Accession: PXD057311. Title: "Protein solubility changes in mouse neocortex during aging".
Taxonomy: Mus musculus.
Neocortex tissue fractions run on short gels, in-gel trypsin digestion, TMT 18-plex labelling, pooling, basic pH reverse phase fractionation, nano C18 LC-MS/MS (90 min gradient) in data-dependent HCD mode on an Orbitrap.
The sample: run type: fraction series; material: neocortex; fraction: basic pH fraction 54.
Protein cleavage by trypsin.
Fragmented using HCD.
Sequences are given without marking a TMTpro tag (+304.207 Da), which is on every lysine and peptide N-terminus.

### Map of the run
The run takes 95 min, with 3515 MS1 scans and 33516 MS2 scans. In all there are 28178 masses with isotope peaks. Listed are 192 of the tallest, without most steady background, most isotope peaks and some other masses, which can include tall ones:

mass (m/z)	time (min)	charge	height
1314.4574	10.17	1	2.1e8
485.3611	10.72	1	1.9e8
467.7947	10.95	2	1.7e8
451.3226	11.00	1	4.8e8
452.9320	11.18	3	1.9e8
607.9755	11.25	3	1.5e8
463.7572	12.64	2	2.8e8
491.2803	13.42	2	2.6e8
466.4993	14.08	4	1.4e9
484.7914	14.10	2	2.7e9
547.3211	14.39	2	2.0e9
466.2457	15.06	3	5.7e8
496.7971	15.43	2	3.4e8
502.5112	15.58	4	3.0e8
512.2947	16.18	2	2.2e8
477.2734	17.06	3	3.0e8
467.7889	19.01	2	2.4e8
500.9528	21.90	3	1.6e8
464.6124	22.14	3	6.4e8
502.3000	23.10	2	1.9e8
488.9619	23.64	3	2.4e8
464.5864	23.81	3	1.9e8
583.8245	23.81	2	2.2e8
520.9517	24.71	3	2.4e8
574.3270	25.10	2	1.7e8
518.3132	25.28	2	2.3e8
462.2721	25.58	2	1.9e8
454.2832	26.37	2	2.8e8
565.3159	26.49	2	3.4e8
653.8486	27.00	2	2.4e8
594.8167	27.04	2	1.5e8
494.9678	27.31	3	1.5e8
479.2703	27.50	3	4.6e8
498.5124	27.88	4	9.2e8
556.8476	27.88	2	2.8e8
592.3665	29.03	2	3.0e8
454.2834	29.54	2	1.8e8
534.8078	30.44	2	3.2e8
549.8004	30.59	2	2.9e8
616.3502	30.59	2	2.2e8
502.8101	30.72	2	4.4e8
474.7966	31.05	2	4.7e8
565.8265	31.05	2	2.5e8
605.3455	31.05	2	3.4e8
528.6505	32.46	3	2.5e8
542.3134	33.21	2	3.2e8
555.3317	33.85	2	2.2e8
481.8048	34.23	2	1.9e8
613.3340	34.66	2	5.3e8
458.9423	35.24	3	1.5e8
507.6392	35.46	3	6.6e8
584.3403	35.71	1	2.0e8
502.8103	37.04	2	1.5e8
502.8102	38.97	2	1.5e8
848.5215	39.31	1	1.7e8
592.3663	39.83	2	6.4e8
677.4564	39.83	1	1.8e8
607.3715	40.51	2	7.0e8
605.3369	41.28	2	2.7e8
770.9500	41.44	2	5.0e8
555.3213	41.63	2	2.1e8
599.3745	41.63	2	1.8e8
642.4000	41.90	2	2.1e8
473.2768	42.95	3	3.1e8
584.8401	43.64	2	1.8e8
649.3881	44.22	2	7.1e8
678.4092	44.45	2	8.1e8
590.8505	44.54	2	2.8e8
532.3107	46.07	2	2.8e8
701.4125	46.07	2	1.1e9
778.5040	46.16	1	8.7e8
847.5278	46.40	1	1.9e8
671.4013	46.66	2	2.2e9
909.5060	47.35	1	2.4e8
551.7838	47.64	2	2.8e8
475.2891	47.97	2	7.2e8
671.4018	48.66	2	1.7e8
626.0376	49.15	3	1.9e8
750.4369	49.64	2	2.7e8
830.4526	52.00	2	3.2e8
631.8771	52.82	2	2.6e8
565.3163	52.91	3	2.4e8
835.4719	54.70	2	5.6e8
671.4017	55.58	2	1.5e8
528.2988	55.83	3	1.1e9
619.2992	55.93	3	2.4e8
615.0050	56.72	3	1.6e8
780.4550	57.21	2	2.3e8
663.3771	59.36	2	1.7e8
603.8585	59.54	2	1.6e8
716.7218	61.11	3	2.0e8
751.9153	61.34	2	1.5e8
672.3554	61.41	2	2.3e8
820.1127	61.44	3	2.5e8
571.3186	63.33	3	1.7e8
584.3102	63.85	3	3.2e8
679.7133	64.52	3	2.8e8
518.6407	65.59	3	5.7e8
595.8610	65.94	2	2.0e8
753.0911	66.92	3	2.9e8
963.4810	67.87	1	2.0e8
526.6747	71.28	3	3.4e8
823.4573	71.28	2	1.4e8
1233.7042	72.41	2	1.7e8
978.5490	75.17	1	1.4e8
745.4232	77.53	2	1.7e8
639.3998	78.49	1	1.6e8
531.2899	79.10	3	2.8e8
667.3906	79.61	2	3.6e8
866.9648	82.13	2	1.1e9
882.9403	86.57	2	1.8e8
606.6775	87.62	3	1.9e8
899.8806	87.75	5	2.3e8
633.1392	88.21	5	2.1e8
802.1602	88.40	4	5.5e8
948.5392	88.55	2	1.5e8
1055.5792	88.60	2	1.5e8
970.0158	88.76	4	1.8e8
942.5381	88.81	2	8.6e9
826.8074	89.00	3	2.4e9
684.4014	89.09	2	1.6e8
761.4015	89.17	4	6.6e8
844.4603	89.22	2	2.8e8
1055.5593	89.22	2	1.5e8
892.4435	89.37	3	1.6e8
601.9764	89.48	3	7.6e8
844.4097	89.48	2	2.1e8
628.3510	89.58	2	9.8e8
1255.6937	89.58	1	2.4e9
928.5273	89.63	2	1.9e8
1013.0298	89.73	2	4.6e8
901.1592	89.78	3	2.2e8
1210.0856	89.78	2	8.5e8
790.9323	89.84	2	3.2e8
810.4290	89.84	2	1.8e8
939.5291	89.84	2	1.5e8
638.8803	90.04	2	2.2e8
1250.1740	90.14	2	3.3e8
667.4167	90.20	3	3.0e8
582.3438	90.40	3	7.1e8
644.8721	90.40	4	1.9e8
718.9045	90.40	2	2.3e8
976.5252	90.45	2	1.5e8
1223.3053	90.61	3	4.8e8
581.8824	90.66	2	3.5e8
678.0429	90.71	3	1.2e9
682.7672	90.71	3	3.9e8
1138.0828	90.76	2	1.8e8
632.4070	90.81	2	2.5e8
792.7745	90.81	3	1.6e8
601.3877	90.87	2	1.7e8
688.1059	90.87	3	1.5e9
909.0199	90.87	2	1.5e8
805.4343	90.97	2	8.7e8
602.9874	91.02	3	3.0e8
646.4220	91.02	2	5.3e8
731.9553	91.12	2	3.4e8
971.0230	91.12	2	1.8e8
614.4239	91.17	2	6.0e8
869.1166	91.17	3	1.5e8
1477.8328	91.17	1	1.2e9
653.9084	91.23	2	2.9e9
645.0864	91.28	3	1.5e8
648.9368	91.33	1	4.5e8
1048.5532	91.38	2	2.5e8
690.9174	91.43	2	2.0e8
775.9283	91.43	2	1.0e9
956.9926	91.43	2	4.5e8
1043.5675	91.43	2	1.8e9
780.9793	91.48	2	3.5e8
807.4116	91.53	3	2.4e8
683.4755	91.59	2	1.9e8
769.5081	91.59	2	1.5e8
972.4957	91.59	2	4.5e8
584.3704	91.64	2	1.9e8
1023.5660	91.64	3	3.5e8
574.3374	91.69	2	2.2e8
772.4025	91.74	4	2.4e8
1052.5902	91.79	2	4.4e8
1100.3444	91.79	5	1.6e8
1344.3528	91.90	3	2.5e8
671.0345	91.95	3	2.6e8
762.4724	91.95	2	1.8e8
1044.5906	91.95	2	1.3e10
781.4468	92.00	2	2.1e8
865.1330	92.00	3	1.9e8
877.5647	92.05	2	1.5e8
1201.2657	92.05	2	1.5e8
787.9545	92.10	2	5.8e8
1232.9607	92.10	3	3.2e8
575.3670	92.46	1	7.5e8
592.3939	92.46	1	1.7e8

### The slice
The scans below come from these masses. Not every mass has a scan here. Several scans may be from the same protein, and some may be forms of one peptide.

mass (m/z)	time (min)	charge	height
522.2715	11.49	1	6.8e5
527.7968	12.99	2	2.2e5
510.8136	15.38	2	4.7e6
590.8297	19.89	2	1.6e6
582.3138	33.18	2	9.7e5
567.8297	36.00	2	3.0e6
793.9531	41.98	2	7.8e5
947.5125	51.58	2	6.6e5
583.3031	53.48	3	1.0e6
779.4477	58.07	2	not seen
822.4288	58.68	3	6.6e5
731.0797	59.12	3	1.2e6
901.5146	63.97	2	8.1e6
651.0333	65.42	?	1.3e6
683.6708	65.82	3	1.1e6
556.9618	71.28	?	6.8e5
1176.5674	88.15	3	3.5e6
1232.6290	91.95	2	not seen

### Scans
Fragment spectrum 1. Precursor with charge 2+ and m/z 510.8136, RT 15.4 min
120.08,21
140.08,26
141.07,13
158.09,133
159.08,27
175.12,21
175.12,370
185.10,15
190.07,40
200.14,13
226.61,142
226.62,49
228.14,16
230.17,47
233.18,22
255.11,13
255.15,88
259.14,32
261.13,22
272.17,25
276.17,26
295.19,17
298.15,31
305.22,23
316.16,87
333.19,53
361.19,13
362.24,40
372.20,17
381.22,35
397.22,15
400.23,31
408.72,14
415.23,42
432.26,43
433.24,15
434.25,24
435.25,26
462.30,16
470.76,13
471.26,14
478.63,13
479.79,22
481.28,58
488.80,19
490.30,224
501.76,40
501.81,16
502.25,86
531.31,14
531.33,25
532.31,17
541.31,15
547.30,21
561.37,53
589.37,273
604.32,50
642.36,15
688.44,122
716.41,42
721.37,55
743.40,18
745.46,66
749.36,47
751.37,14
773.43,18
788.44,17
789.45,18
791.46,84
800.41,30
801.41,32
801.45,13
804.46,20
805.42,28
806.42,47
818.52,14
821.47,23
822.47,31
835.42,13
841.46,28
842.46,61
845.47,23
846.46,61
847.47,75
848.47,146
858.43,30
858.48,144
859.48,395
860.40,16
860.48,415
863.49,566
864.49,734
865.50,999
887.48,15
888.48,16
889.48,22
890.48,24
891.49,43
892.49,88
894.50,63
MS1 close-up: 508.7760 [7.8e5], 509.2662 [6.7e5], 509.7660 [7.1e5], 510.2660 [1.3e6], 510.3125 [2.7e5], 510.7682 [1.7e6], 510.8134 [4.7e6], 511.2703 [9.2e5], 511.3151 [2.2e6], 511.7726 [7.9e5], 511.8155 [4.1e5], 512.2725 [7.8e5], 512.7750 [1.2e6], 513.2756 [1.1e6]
Candidate peptides:
  GQVVGTR: 99%
Ion assignments:
- y1-NH3, 158.09
- y1, 175.12
- y2-NH3, 259.14
- y2, 276.17
- intact tag, 305.22
- y3-NH3, 316.16
- y3, 333.19
- b1, 362.24
- y4-NH3, 415.23
- y4, 432.26
- a2, 462.30
- b2, 490.30
- p-H2O++, 501.81
- y5, 531.33
- a3, 561.37
- b3, 589.37
- y6-NH3, 642.36
- b4, 688.44
- b5, 745.46

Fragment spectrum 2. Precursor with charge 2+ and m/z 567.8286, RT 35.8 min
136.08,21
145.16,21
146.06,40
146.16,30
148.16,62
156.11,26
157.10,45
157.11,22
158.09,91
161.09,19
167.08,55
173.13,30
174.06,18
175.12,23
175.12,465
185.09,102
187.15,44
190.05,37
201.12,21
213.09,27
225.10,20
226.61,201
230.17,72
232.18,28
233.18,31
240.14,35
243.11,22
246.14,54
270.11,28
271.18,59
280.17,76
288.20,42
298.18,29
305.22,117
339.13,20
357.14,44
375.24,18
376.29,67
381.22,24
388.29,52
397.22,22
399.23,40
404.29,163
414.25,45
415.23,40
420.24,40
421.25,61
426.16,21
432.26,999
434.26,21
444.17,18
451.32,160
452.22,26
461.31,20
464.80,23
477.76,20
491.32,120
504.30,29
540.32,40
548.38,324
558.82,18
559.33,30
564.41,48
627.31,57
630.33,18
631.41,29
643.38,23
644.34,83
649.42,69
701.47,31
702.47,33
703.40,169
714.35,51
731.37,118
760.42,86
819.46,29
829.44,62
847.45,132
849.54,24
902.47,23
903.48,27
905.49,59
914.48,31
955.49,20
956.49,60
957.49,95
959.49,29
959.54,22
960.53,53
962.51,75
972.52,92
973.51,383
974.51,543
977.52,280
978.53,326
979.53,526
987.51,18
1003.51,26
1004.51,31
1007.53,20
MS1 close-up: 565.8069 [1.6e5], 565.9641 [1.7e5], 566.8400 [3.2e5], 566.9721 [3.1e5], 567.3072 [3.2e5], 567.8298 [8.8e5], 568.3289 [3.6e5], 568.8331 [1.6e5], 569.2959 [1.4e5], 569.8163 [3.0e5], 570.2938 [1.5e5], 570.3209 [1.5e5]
Candidate peptides:
  VSPDGSLR: 99%
Ion assignments:
- y1-H2O, 157.11
- y1-NH3, 158.09
- y1, 175.12
- internal PDG, 270.11
- y2-NH3, 271.18
- y2, 288.20
- intact tag, 305.22
- internal SPDG, 357.14
- y3, 375.24
- a1, 376.29
- b1, 404.29
- y4-H2O, 414.25
- y4-NH3, 415.23
- y4, 432.26
- b2, 491.32
- p-H2O++, 558.82
- y6-NH3, 627.31
- y6, 644.34
- b4, 703.40
- y7-NH3, 714.35
- y7, 731.37
- b5, 760.42
- a6, 819.46
- b6-H2O, 829.44
- b6, 847.45
- b7, 960.53

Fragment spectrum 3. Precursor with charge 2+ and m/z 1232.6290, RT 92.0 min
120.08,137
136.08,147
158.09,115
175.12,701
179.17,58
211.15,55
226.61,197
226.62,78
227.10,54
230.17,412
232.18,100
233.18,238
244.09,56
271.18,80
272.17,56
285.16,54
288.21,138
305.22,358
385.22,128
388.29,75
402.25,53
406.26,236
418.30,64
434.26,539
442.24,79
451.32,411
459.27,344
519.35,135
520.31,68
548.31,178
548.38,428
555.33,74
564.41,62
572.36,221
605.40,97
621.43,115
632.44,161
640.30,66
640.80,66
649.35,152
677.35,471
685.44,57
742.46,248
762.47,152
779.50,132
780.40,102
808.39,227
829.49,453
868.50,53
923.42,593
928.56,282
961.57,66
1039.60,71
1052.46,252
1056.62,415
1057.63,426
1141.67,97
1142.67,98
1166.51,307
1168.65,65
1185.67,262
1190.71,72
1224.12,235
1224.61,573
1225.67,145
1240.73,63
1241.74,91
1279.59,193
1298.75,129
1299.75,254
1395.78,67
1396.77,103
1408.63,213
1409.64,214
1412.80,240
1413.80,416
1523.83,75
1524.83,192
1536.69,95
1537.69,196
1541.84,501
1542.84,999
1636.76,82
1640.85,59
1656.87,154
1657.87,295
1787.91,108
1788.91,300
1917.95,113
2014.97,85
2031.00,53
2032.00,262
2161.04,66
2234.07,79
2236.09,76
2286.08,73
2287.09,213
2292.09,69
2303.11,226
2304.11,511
Candidate peptides:
  ENEMDENLEQVSGIIGNLR: 99%
Ion assignments:
- y1-NH3, 158.09
- y1, 175.12
- internal NE, 244.09
- y2-NH3, 271.18
- internal IGN, 285.16
- y2, 288.21
- intact tag, 305.22
- y3-NH3, 385.22
- y3, 402.25
- a1, 406.26
- b1, 434.26
- y4-NH3, 442.24
- y4, 459.27
- a2, 520.31
- b2, 548.31
- y5-NH3, 555.33
- y5, 572.36
- a3, 649.35
- b3, 677.35
- y6, 685.44
- y7, 742.46
- a4, 780.40
- b4, 808.39
- y8, 829.49
- b5, 923.42
- y9, 928.56
- y10-NH3, 1039.60
- b6, 1052.46
- y10, 1056.62
- y10 isotope, 1057.63
- b7, 1166.51
- y11, 1185.67
- p-NH3++, 1224.12
- b8, 1279.59
- y12, 1298.75
- y13-NH3, 1395.78
- y13-NH3 isotope, 1396.77
- b9, 1408.63
- b9 isotope, 1409.64
- y13, 1412.80
- y14-H2O, 1523.83
- b10, 1536.69
- y14, 1541.84
- y15, 1656.87
- y15 isotope, 1657.87
- y16, 1787.91
- y18, 2031.00

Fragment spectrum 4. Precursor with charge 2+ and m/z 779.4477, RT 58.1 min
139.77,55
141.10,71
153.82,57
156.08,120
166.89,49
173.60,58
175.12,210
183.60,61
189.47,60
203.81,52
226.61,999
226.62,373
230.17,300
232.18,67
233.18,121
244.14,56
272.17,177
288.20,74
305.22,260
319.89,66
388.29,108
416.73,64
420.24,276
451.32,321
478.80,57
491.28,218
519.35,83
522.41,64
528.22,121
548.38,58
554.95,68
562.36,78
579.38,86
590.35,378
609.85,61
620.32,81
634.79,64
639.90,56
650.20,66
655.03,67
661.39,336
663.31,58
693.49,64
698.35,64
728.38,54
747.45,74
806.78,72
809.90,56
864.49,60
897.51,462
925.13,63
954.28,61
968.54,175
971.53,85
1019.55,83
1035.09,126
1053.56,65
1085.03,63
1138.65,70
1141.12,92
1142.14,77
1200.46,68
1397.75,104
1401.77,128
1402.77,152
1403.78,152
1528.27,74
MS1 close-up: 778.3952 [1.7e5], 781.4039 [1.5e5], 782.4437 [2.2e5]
Candidate peptides:
  DAVAPGEYK: 60%
Ion assignments:
- intact tag, 305.22
- b1, 420.24
- y1, 451.32
- b2, 491.28
- a3, 562.36
- b3, 590.35
- b4, 661.39
- y5, 897.51
- y6, 968.54
- y8, 1138.65

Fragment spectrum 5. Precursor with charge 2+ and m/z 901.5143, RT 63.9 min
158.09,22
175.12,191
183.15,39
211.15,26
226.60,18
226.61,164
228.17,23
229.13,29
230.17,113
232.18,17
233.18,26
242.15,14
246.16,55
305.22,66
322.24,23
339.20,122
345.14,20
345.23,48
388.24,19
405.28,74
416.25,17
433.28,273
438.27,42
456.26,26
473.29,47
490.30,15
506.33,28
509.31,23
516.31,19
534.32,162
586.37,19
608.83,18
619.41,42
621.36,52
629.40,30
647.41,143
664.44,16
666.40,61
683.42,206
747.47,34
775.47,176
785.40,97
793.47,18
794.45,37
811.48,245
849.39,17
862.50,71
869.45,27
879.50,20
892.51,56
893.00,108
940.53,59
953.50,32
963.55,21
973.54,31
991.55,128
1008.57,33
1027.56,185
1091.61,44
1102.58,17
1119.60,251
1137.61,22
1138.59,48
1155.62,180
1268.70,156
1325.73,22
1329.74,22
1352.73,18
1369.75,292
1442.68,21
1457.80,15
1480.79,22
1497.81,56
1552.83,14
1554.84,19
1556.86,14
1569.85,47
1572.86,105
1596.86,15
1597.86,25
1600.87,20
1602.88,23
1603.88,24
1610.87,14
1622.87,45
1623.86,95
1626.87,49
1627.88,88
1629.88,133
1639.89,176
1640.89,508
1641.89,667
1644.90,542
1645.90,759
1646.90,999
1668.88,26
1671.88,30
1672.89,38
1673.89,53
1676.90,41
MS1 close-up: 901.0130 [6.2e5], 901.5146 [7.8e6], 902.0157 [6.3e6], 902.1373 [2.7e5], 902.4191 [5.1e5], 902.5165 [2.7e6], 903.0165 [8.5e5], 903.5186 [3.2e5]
Candidate peptides:
  QTLQSEQPLQVAR: 99%
Ion assignments:
- y1-NH3, 158.09
- y1, 175.12
- y2-NH3, 229.13
- y2, 246.16
- intact tag, 305.22
- internal QPL, 339.20
- internal QSE, 345.14
- y3, 345.23
- a1, 405.28
- b1, 433.28
- internal PLQV, 438.27
- y4-NH3, 456.26
- y4, 473.29
- a2, 506.33
- internal PLQVA, 509.31
- b2-H2O, 516.31
- b2, 534.32
- y5, 586.37
- a3, 619.41
- b3-H2O, 629.40
- b3, 647.41
- y6-NH3, 666.40
- y6, 683.42
- a4, 747.47
- b4, 775.47
- y7-NH3, 794.45
- y7, 811.48
- b5, 862.50
- p-H2O++, 892.51
- p-NH3++, 893.00
- y8, 940.53
- a6, 963.55
- b6-H2O, 973.54
- b6, 991.55
- y9, 1027.56
- a7, 1091.61
- b7-NH3, 1102.58
- b7, 1119.60
- y10-H2O, 1137.61
- y10-NH3, 1138.59
- y10, 1155.62
- y11, 1268.70
- b9, 1329.74
- y12-NH3, 1352.73
- y12, 1369.75
- b10, 1457.80
- b11, 1556.86

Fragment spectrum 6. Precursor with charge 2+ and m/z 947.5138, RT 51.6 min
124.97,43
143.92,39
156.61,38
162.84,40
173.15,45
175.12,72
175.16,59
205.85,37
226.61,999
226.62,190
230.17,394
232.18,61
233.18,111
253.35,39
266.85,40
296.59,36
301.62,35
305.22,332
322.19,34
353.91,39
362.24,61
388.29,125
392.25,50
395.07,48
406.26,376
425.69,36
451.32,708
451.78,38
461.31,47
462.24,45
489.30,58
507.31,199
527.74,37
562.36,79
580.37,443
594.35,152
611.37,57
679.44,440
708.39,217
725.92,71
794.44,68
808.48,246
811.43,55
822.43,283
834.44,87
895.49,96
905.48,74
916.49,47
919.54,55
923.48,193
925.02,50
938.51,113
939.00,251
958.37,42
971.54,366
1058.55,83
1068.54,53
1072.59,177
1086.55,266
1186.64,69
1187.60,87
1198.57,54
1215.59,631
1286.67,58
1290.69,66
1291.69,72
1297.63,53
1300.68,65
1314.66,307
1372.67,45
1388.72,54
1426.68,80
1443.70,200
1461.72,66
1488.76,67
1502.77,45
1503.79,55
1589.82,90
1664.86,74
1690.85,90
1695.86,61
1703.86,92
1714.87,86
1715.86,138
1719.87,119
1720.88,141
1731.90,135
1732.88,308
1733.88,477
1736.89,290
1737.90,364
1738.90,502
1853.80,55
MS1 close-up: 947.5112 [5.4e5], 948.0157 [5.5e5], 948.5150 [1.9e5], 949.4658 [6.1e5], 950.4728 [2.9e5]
Candidate peptides:
  TTSNNTYEVEK: 99%
Ion assignments:
- intact tag, 305.22
- b1, 406.26
- y1, 451.32
- b2-H2O, 489.30
- b2, 507.31
- y2-H2O, 562.36
- y2, 580.37
- b3, 594.35
- y3, 679.44
- b4, 708.39
- a5, 794.44
- y4, 808.48
- b5, 822.43
- a6, 895.49
- b6-H2O, 905.48
- b6, 923.48
- p-H2O++, 938.51
- p-NH3++, 939.00
- y5, 971.54
- a7, 1058.55
- b7-H2O, 1068.54
- y6, 1072.59
- b7, 1086.55
- y7, 1186.64
- a8, 1187.60
- b8-NH3, 1198.57
- b8, 1215.59
- a9, 1286.67
- b9-NH3, 1297.63
- y8, 1300.68
- b9, 1314.66
- b10-NH3, 1426.68
- b10, 1443.70
- y10, 1488.76

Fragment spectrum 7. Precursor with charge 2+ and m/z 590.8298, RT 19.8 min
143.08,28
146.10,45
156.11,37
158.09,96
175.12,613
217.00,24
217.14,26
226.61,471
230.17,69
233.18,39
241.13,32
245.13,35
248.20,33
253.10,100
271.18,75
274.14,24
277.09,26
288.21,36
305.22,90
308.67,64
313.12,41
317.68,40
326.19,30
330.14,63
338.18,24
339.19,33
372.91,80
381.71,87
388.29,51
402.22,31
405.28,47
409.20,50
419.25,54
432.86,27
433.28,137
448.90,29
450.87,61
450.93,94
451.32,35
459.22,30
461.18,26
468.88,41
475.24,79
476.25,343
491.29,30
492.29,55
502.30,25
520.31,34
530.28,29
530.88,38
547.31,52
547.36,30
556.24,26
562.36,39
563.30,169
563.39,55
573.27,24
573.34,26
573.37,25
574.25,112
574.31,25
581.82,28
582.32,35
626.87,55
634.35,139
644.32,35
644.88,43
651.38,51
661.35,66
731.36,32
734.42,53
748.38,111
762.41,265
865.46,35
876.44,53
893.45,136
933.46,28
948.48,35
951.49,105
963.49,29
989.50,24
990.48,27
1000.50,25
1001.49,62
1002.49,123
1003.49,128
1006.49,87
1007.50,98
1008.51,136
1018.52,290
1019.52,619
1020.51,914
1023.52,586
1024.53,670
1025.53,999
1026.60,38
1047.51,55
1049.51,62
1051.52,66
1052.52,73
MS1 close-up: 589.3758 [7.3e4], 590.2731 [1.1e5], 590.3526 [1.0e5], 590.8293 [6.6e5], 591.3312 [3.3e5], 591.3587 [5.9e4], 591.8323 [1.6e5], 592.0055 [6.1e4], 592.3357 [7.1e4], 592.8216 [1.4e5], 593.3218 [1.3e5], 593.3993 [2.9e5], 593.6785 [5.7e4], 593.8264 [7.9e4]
Candidate peptides:
  QSNQMLR: 99%
Ion assignments:
- y1-NH3, 158.09
- y1, 175.12
- y2-NH3, 271.18
- y2, 288.21
- intact tag, 305.22
- y3-NH3, 402.22
- a1, 405.28
- y3, 419.25
- b1, 433.28
- b2-H2O, 502.30
- b2, 520.31
- y4-NH3, 530.28
- y4, 547.31
- p-H2O++, 581.82
- p-NH3++, 582.32
- b3, 634.35
- y5-NH3, 644.32
- y5, 661.35
- y6-NH3, 731.36
- a4, 734.42
- y6, 748.38
- b4, 762.41
- a5, 865.46
- b5, 893.45

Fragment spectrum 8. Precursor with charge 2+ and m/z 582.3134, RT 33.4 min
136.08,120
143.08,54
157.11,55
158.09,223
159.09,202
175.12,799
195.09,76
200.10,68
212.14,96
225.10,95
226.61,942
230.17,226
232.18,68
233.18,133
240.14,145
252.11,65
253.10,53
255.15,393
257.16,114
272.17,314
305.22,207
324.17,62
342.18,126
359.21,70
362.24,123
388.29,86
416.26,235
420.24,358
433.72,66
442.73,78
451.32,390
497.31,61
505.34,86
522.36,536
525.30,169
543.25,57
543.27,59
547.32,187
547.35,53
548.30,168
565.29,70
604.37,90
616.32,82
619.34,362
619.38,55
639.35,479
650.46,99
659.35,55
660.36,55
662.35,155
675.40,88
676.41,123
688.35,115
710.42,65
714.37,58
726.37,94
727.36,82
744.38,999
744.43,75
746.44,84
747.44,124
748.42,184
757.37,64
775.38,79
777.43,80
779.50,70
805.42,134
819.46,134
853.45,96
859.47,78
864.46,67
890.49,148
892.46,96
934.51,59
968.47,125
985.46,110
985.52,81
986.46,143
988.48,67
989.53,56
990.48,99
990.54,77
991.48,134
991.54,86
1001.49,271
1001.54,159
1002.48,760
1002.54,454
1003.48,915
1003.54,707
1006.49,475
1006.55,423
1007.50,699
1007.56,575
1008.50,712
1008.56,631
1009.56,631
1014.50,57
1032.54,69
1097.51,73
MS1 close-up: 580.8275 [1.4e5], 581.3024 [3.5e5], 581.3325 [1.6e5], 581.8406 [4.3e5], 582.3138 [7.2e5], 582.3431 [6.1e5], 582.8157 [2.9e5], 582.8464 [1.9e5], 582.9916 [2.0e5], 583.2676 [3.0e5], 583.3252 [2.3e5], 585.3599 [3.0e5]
Candidate peptides:
  DQAWSPR: 99%
Ion assignments:
- y1-H2O, 157.11
- y1-NH3, 158.09
- immonium W, 159.09
- y1, 175.12
- y2-NH3, 255.15
- y2, 272.17
- intact tag, 305.22
- y3-NH3, 342.18
- y3, 359.21
- b1, 420.24
- b2, 548.30
- y5, 616.32
- b3, 619.34
- y6-H2O, 726.37
- y6-NH3, 727.36
- y6, 744.38
- a4, 777.43
- b4, 805.42
- a5, 864.46
- b5, 892.46

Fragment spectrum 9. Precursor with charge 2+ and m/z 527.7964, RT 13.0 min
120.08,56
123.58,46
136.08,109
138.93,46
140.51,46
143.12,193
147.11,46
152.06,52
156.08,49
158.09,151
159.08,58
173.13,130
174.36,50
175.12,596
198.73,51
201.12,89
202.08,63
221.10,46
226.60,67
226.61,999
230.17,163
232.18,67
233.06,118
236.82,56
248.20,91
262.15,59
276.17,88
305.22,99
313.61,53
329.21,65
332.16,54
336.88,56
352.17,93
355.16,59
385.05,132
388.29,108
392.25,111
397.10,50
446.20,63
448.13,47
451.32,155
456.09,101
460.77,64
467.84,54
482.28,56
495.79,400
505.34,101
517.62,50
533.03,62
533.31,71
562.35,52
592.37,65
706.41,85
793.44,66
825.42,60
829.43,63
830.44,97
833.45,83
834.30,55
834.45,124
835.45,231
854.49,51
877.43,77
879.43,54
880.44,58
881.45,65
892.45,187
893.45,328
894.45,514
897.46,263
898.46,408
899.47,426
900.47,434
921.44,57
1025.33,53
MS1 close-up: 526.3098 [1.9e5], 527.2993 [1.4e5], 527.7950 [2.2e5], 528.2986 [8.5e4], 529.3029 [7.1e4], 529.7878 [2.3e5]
Candidate peptides:
  SISNSSR: 45%
  SLSNSSR: 45%
The sequence fits with Ile and with Leu.
Ion assignments under the best match:
- y1-NH3, 158.09
- y1, 175.12
- y2, 262.15
- intact tag, 305.22
- y3-NH3, 332.16
- b1, 392.25
- y4-NH3, 446.20
- b2, 505.34
- b3, 592.37
- b4, 706.41
- b5, 793.44

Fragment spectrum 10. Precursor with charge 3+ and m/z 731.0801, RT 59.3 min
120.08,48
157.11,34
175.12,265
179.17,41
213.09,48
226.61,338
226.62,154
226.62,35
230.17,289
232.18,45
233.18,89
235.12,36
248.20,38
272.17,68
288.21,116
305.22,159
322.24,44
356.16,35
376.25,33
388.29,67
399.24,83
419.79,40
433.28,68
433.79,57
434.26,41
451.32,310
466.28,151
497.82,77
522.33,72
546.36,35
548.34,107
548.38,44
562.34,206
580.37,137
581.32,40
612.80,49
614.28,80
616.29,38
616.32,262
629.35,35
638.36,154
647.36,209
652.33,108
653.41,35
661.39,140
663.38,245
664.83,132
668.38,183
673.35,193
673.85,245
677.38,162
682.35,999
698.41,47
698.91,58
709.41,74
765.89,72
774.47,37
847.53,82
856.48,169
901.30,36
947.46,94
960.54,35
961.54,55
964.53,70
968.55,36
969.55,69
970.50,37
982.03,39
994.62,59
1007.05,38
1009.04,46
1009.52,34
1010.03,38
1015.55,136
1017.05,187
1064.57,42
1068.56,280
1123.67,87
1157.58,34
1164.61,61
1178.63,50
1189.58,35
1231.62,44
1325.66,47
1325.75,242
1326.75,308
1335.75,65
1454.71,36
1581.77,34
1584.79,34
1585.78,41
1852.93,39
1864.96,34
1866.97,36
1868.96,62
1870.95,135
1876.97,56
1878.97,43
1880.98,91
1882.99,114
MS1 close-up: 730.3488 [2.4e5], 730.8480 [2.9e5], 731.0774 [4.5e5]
Candidate peptides:
  KEQEPDFEEK: 99%
Ion assignments:
- immonium F, 120.08
- intact tag, 305.22
- b2++, 433.79
- y1, 451.32
- b3++, 497.82
- b4++, 562.34
- y2, 580.37
- b6++, 668.38
- y3, 709.41
- y4, 856.48
- b3, 994.62
- y6, 1068.56
- b4, 1123.67
- y8, 1325.66
- b6, 1335.75
- y9, 1454.71

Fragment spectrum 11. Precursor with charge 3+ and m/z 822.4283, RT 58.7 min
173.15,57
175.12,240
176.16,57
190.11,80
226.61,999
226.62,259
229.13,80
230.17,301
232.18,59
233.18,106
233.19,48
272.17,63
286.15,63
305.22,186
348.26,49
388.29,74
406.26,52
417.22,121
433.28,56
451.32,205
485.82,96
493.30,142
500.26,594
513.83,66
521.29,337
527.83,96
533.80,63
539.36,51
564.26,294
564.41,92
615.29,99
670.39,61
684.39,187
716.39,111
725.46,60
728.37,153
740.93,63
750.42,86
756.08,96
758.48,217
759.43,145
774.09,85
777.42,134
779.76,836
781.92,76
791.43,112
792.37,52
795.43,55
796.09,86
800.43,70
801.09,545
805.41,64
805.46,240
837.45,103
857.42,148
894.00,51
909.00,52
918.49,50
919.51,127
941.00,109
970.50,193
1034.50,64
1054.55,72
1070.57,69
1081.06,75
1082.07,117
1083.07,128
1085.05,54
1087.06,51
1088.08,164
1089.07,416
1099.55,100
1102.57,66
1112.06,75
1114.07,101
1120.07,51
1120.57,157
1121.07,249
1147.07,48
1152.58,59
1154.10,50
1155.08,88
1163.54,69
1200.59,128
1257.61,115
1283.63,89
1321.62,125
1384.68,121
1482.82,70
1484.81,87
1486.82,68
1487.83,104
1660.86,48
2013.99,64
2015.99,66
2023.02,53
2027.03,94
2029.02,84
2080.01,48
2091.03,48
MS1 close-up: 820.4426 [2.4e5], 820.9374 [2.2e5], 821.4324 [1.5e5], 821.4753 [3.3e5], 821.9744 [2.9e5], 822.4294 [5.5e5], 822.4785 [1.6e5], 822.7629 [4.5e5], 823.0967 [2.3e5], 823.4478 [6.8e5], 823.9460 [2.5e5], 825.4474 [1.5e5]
Candidate peptides:
  TDKTM(ox)TELEIDM(ox)NQR: 90%
Ion assignments:
- y1, 175.12
- y2-NH3, 286.15
- intact tag, 305.22
- b1, 406.26
- y3, 417.22
- a2, 493.30
- y4-CH4SO, 500.26
- b2, 521.29
- b4++, 527.83
- y4, 564.26
- y5-CH4SO, 615.29
- b7++, 716.39
- y6-CH4SO, 728.37
- y6, 792.37
- p-CH4SO+++, 801.09
- b9++, 837.45
- y7-CH4SO, 857.42
- b10++, 894.00
- y8-CH4SO, 970.50
- y8, 1034.50
- y9-CH4SO, 1099.55
- y9, 1163.54
- y10-CH4SO, 1200.59

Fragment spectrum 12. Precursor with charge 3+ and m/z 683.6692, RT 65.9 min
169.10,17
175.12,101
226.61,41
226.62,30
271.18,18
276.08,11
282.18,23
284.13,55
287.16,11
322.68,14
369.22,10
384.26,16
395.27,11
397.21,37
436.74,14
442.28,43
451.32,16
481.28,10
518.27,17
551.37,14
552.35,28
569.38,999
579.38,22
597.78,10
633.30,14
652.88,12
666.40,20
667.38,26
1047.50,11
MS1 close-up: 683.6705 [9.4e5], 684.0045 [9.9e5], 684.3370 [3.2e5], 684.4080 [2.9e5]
Candidate peptides:
  HMALDMGNEIDTQNR: 90%
Ion assignments:
- y1, 175.12
- b2++, 287.16
- b3++, 322.68
- b5++, 436.74
- b1, 442.28
- y4, 518.27
- y5, 633.30

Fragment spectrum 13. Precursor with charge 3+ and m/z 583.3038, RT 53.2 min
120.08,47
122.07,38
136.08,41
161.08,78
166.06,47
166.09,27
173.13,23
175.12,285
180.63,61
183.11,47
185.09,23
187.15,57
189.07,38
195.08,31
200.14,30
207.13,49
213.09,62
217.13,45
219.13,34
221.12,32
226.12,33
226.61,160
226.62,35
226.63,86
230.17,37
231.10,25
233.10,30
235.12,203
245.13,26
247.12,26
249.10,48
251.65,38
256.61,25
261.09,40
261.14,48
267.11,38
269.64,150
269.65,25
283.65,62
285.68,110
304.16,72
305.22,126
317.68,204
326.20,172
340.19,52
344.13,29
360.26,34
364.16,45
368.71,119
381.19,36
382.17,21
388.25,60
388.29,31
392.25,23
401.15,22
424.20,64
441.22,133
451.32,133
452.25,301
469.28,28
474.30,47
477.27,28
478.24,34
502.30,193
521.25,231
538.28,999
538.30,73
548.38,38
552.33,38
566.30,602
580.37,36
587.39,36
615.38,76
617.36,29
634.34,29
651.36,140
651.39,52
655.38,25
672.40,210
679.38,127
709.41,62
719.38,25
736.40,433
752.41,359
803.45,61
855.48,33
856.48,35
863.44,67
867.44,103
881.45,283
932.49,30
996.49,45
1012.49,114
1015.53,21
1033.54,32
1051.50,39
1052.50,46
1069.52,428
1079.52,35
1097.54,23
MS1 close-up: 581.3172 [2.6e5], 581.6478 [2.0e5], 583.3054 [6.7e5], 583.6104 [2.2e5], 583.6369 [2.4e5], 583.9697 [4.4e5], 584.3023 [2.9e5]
Candidate peptides:
  M(ox)NIGMETLPHER: 99%
Ion assignments:
- internal GM-CO, 161.08
- y1, 175.12
- internal GM, 189.07
- internal PH-CO, 207.13
- internal ET-H2O, 213.09
- y3++, 221.12
- internal ET, 231.10
- internal ME-CO, 233.10
- internal PH, 235.12
- internal HE-H2O, 249.10
- internal ME, 261.09
- internal HE, 267.11
- y4++, 269.64
- y2, 304.16
- intact tag, 305.22
- internal PHE, 364.16
- y3-NH3, 424.20
- y3, 441.22
- b1, 452.25
- b2-CH4SO, 502.30
- y4-NH3, 521.25
- y4, 538.28
- a2, 538.30
- b2, 566.30
- b3-CH4SO, 615.38
- y5-NH3, 634.34
- y5, 651.36
- a3, 651.39
- b4-CH4SO, 672.40
- b3, 679.38
- b4-NH3, 719.38
- b4, 736.40
- y6, 752.41
- b5-CH4SO, 803.45
- y7-H2O, 863.44
- b5, 867.44
- y7, 881.45
- b6-CH4SO, 932.49
- b6, 996.49
- y8, 1012.49
- b7-CH4SO, 1033.54
- y9-H2O, 1051.50
- y9-H2O isotope, 1052.50
- y9, 1069.52
- b7-H2O, 1079.52
- b7, 1097.54

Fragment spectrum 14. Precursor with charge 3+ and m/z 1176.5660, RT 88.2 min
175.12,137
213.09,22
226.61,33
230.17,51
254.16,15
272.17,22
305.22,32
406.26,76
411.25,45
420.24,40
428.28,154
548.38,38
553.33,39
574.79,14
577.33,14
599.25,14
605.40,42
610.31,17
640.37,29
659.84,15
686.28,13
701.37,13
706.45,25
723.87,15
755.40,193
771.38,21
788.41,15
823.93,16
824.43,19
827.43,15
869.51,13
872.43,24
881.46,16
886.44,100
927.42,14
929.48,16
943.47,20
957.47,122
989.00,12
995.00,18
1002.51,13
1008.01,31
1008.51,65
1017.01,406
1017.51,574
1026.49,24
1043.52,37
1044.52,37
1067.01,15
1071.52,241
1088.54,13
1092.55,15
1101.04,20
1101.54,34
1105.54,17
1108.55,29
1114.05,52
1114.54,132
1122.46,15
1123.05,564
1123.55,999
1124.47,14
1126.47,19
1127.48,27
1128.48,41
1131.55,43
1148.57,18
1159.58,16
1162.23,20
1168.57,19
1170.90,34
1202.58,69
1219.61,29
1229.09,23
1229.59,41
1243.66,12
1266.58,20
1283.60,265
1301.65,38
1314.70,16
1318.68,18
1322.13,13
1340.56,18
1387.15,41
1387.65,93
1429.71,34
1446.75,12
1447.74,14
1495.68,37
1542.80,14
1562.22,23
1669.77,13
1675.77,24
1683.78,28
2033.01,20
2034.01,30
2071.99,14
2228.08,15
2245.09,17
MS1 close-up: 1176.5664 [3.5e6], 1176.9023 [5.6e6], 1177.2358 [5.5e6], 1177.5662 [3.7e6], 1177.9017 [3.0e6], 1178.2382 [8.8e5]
Candidate peptides:
  TFSDMANPDPDGSQNSLQVASTATSSGEPRR: 99%
Ion assignments:
- y1, 175.12
- internal PD, 213.09
- internal PR, 254.16
- intact tag, 305.22
- b1, 406.26
- y3-NH3, 411.25
- y3, 428.28
- b2, 553.33
- y11++, 574.79
- internal PDGSQN, 599.25
- y12++, 610.31
- b3, 640.37
- y13++, 659.84
- y6, 701.37
- y14++, 723.87
- b4, 755.40
- y7-NH3, 771.38
- y7, 788.41
- y16++, 823.93
- y16++ isotope, 824.43
- y8-NH3, 872.43
- b5, 886.44
- a6, 929.48
- y9-NH3, 943.47
- b6, 957.47
- y20-H2O++, 1008.01
- y20-NH3++, 1008.51
- y20++, 1017.01
- y20++ isotope, 1017.51
- y10-H2O, 1043.52
- y10-NH3, 1044.52
- b7, 1071.52
- y22-H2O++, 1114.05
- y22-NH3++, 1114.54
- y22++, 1123.05
- y22++ isotope, 1123.55
- y11-NH3, 1131.55
- y11, 1148.57
- b8, 1168.57
- p-NH3+++, 1170.90
- y12-NH3, 1202.58
- y12, 1219.61
- y24++, 1229.09
- y24++ isotope, 1229.59
- b9-NH3, 1266.58
- b9, 1283.60
- y13-NH3, 1301.65
- y13, 1318.68
- y27++, 1387.15
- y27++ isotope, 1387.65
- y14-NH3, 1429.71
- y14, 1446.75
- y14 isotope, 1447.74
- b11, 1495.68
- y15-NH3, 1542.80
- y20, 2033.01
- y20 isotope, 2034.01
- y22-NH3, 2228.08
- y22, 2245.09

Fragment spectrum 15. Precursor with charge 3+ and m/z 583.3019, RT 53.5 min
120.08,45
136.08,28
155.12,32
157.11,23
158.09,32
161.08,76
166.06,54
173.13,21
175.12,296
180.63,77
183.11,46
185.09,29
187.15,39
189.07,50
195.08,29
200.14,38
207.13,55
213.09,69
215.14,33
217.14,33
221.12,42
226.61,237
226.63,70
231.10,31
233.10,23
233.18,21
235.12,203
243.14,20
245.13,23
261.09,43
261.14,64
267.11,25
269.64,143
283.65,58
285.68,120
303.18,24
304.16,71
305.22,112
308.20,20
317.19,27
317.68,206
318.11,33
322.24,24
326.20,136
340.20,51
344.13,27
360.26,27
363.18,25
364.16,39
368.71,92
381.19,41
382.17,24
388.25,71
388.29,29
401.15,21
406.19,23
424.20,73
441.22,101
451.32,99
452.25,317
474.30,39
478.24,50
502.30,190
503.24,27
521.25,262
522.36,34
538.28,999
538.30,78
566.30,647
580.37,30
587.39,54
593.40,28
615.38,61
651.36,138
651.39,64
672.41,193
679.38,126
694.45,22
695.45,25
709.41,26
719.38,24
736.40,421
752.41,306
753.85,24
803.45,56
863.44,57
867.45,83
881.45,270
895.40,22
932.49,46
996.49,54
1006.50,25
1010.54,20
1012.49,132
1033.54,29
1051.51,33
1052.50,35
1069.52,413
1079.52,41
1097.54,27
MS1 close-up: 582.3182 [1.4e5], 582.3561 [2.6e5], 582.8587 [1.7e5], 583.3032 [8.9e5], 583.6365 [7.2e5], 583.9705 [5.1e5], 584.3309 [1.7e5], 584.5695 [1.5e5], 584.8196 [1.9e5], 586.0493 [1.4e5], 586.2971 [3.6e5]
Same precursor as scan 13 and at about the same time. Recurring here: that scan's y3++, y4, y4++, y5, y6, y7, y8 and y9.
Candidate peptides:
  M(ox)NIGMETLPHER: 99%
Ion assignments:
- y1-H2O, 157.11
- y1-NH3, 158.09
- internal GM-CO, 161.08
- y1, 175.12
- internal TL-CO, 187.15
- internal GM, 189.07
- internal PH-CO, 207.13
- internal ET-H2O, 213.09
- internal TL, 215.14
- y3++, 221.12
- internal ET, 231.10
- internal ME-CO, 233.10
- internal PH, 235.12
- internal ME, 261.09
- internal HE, 267.11
- y4++, 269.64
- y2, 304.16
- intact tag, 305.22
- internal GME, 318.11
- internal PHE, 364.16
- y3-NH3, 424.20
- y3, 441.22
- b1, 452.25
- b2-CH4SO, 502.30
- y4-NH3, 521.25
- y4, 538.28
- a2, 538.30
- b2, 566.30
- b3-CH4SO, 615.38
- y5, 651.36
- a3, 651.39
- b4-CH4SO, 672.41
- b3, 679.38
- b4-NH3, 719.38
- b4, 736.40
- y6, 752.41
- b5-CH4SO, 803.45
- y7-H2O, 863.44
- b5, 867.45
- y7, 881.45
- b6-CH4SO, 932.49
- b6, 996.49
- y8, 1012.49
- b7-CH4SO, 1033.54
- y9-H2O, 1051.51
- y9-NH3, 1052.50
- y9, 1069.52
- b7-H2O, 1079.52
- b7, 1097.54

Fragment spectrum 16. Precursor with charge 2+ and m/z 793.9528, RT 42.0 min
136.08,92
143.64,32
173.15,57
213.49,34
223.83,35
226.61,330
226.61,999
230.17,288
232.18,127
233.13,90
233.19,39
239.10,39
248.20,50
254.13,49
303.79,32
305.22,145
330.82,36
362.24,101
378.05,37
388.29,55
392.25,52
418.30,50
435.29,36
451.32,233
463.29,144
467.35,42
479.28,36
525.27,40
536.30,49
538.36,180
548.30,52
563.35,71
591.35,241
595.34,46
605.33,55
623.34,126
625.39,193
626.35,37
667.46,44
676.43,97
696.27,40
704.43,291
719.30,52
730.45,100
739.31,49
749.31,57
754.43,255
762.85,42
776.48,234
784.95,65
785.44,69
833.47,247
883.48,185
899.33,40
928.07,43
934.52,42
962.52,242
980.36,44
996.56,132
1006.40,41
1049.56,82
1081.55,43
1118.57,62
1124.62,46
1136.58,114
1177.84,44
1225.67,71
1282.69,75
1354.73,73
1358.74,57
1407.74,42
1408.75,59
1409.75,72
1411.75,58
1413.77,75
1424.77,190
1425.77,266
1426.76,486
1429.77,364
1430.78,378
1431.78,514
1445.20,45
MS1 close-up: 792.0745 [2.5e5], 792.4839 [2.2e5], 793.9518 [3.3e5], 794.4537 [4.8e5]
Candidate peptides:
  GTQLEESSK: 99%
Ion assignments:
- intact tag, 305.22
- b1, 362.24
- a2, 435.29
- y1, 451.32
- b2, 463.29
- y2, 538.36
- a3, 563.35
- b3, 591.35
- y3, 625.39
- a4, 676.43
- b4, 704.43
- y4, 754.43
- p-H2O++, 784.95
- p-NH3++, 785.44
- b5, 833.47
- y5, 883.48
- a6, 934.52
- b6, 962.52
- y6, 996.56
- b7, 1049.56
- b8-H2O, 1118.57
- y7, 1124.62
- b8, 1136.58
- y8, 1225.67

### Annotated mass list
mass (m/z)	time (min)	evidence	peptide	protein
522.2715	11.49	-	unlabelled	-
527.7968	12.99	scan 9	SISNSSR (I or L uncertain)	Tspoap1
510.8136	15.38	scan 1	GQVVGTR	Papss1 (or a close relative)
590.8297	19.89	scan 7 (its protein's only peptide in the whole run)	QSNQMLR	Ikbkg (rests on one peptide)
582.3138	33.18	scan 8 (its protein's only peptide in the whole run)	DQAWSPR	Fbxo10 (rests on one peptide)
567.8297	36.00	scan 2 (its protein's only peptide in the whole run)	VSPDGSLR	Tenm1 (rests on one peptide)
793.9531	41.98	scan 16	GTQLEESSK	a variant or close relative of Tspoap1
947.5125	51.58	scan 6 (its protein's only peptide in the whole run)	TTSNNTYEVEK	Polr3a (rests on one peptide)
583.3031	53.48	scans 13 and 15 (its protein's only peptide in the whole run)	M(ox)NIGMETLPHER	Adgrb3 (rests on one peptide)
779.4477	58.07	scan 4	DAVAPGEYK (uncertain)	Pitpnm1, if the peptide is right
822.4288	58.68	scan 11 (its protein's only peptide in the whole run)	TDKTM(ox)TELEIDM(ox)NQR	Usp5 (rests on one peptide)
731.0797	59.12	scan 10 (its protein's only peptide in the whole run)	KEQEPDFEEK	Zc3h18 (rests on one peptide)
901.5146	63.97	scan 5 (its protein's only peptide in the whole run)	QTLQSEQPLQVAR	Psmc2 (rests on one peptide)
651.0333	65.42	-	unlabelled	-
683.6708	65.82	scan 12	HMALDMGNEIDTQNR	Snap25
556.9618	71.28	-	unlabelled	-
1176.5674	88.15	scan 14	TFSDMANPDPDGSQNSLQVASTATSSGEPRR	Pitpnm1
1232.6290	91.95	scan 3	ENEMDENLEQVSGIIGNLR	Snap25

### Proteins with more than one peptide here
- Scans 3 and 12: 2 peptides of Synaptosomal-associated protein 25 (Snap25, P60879). These scans cover residues 143-176 of its 206 residues.
- Scans 9 and 16: 2 peptides of Peripheral-type benzodiazepine receptor-associated protein 1 (Tspoap1, Q7TNF8) or of its close relatives.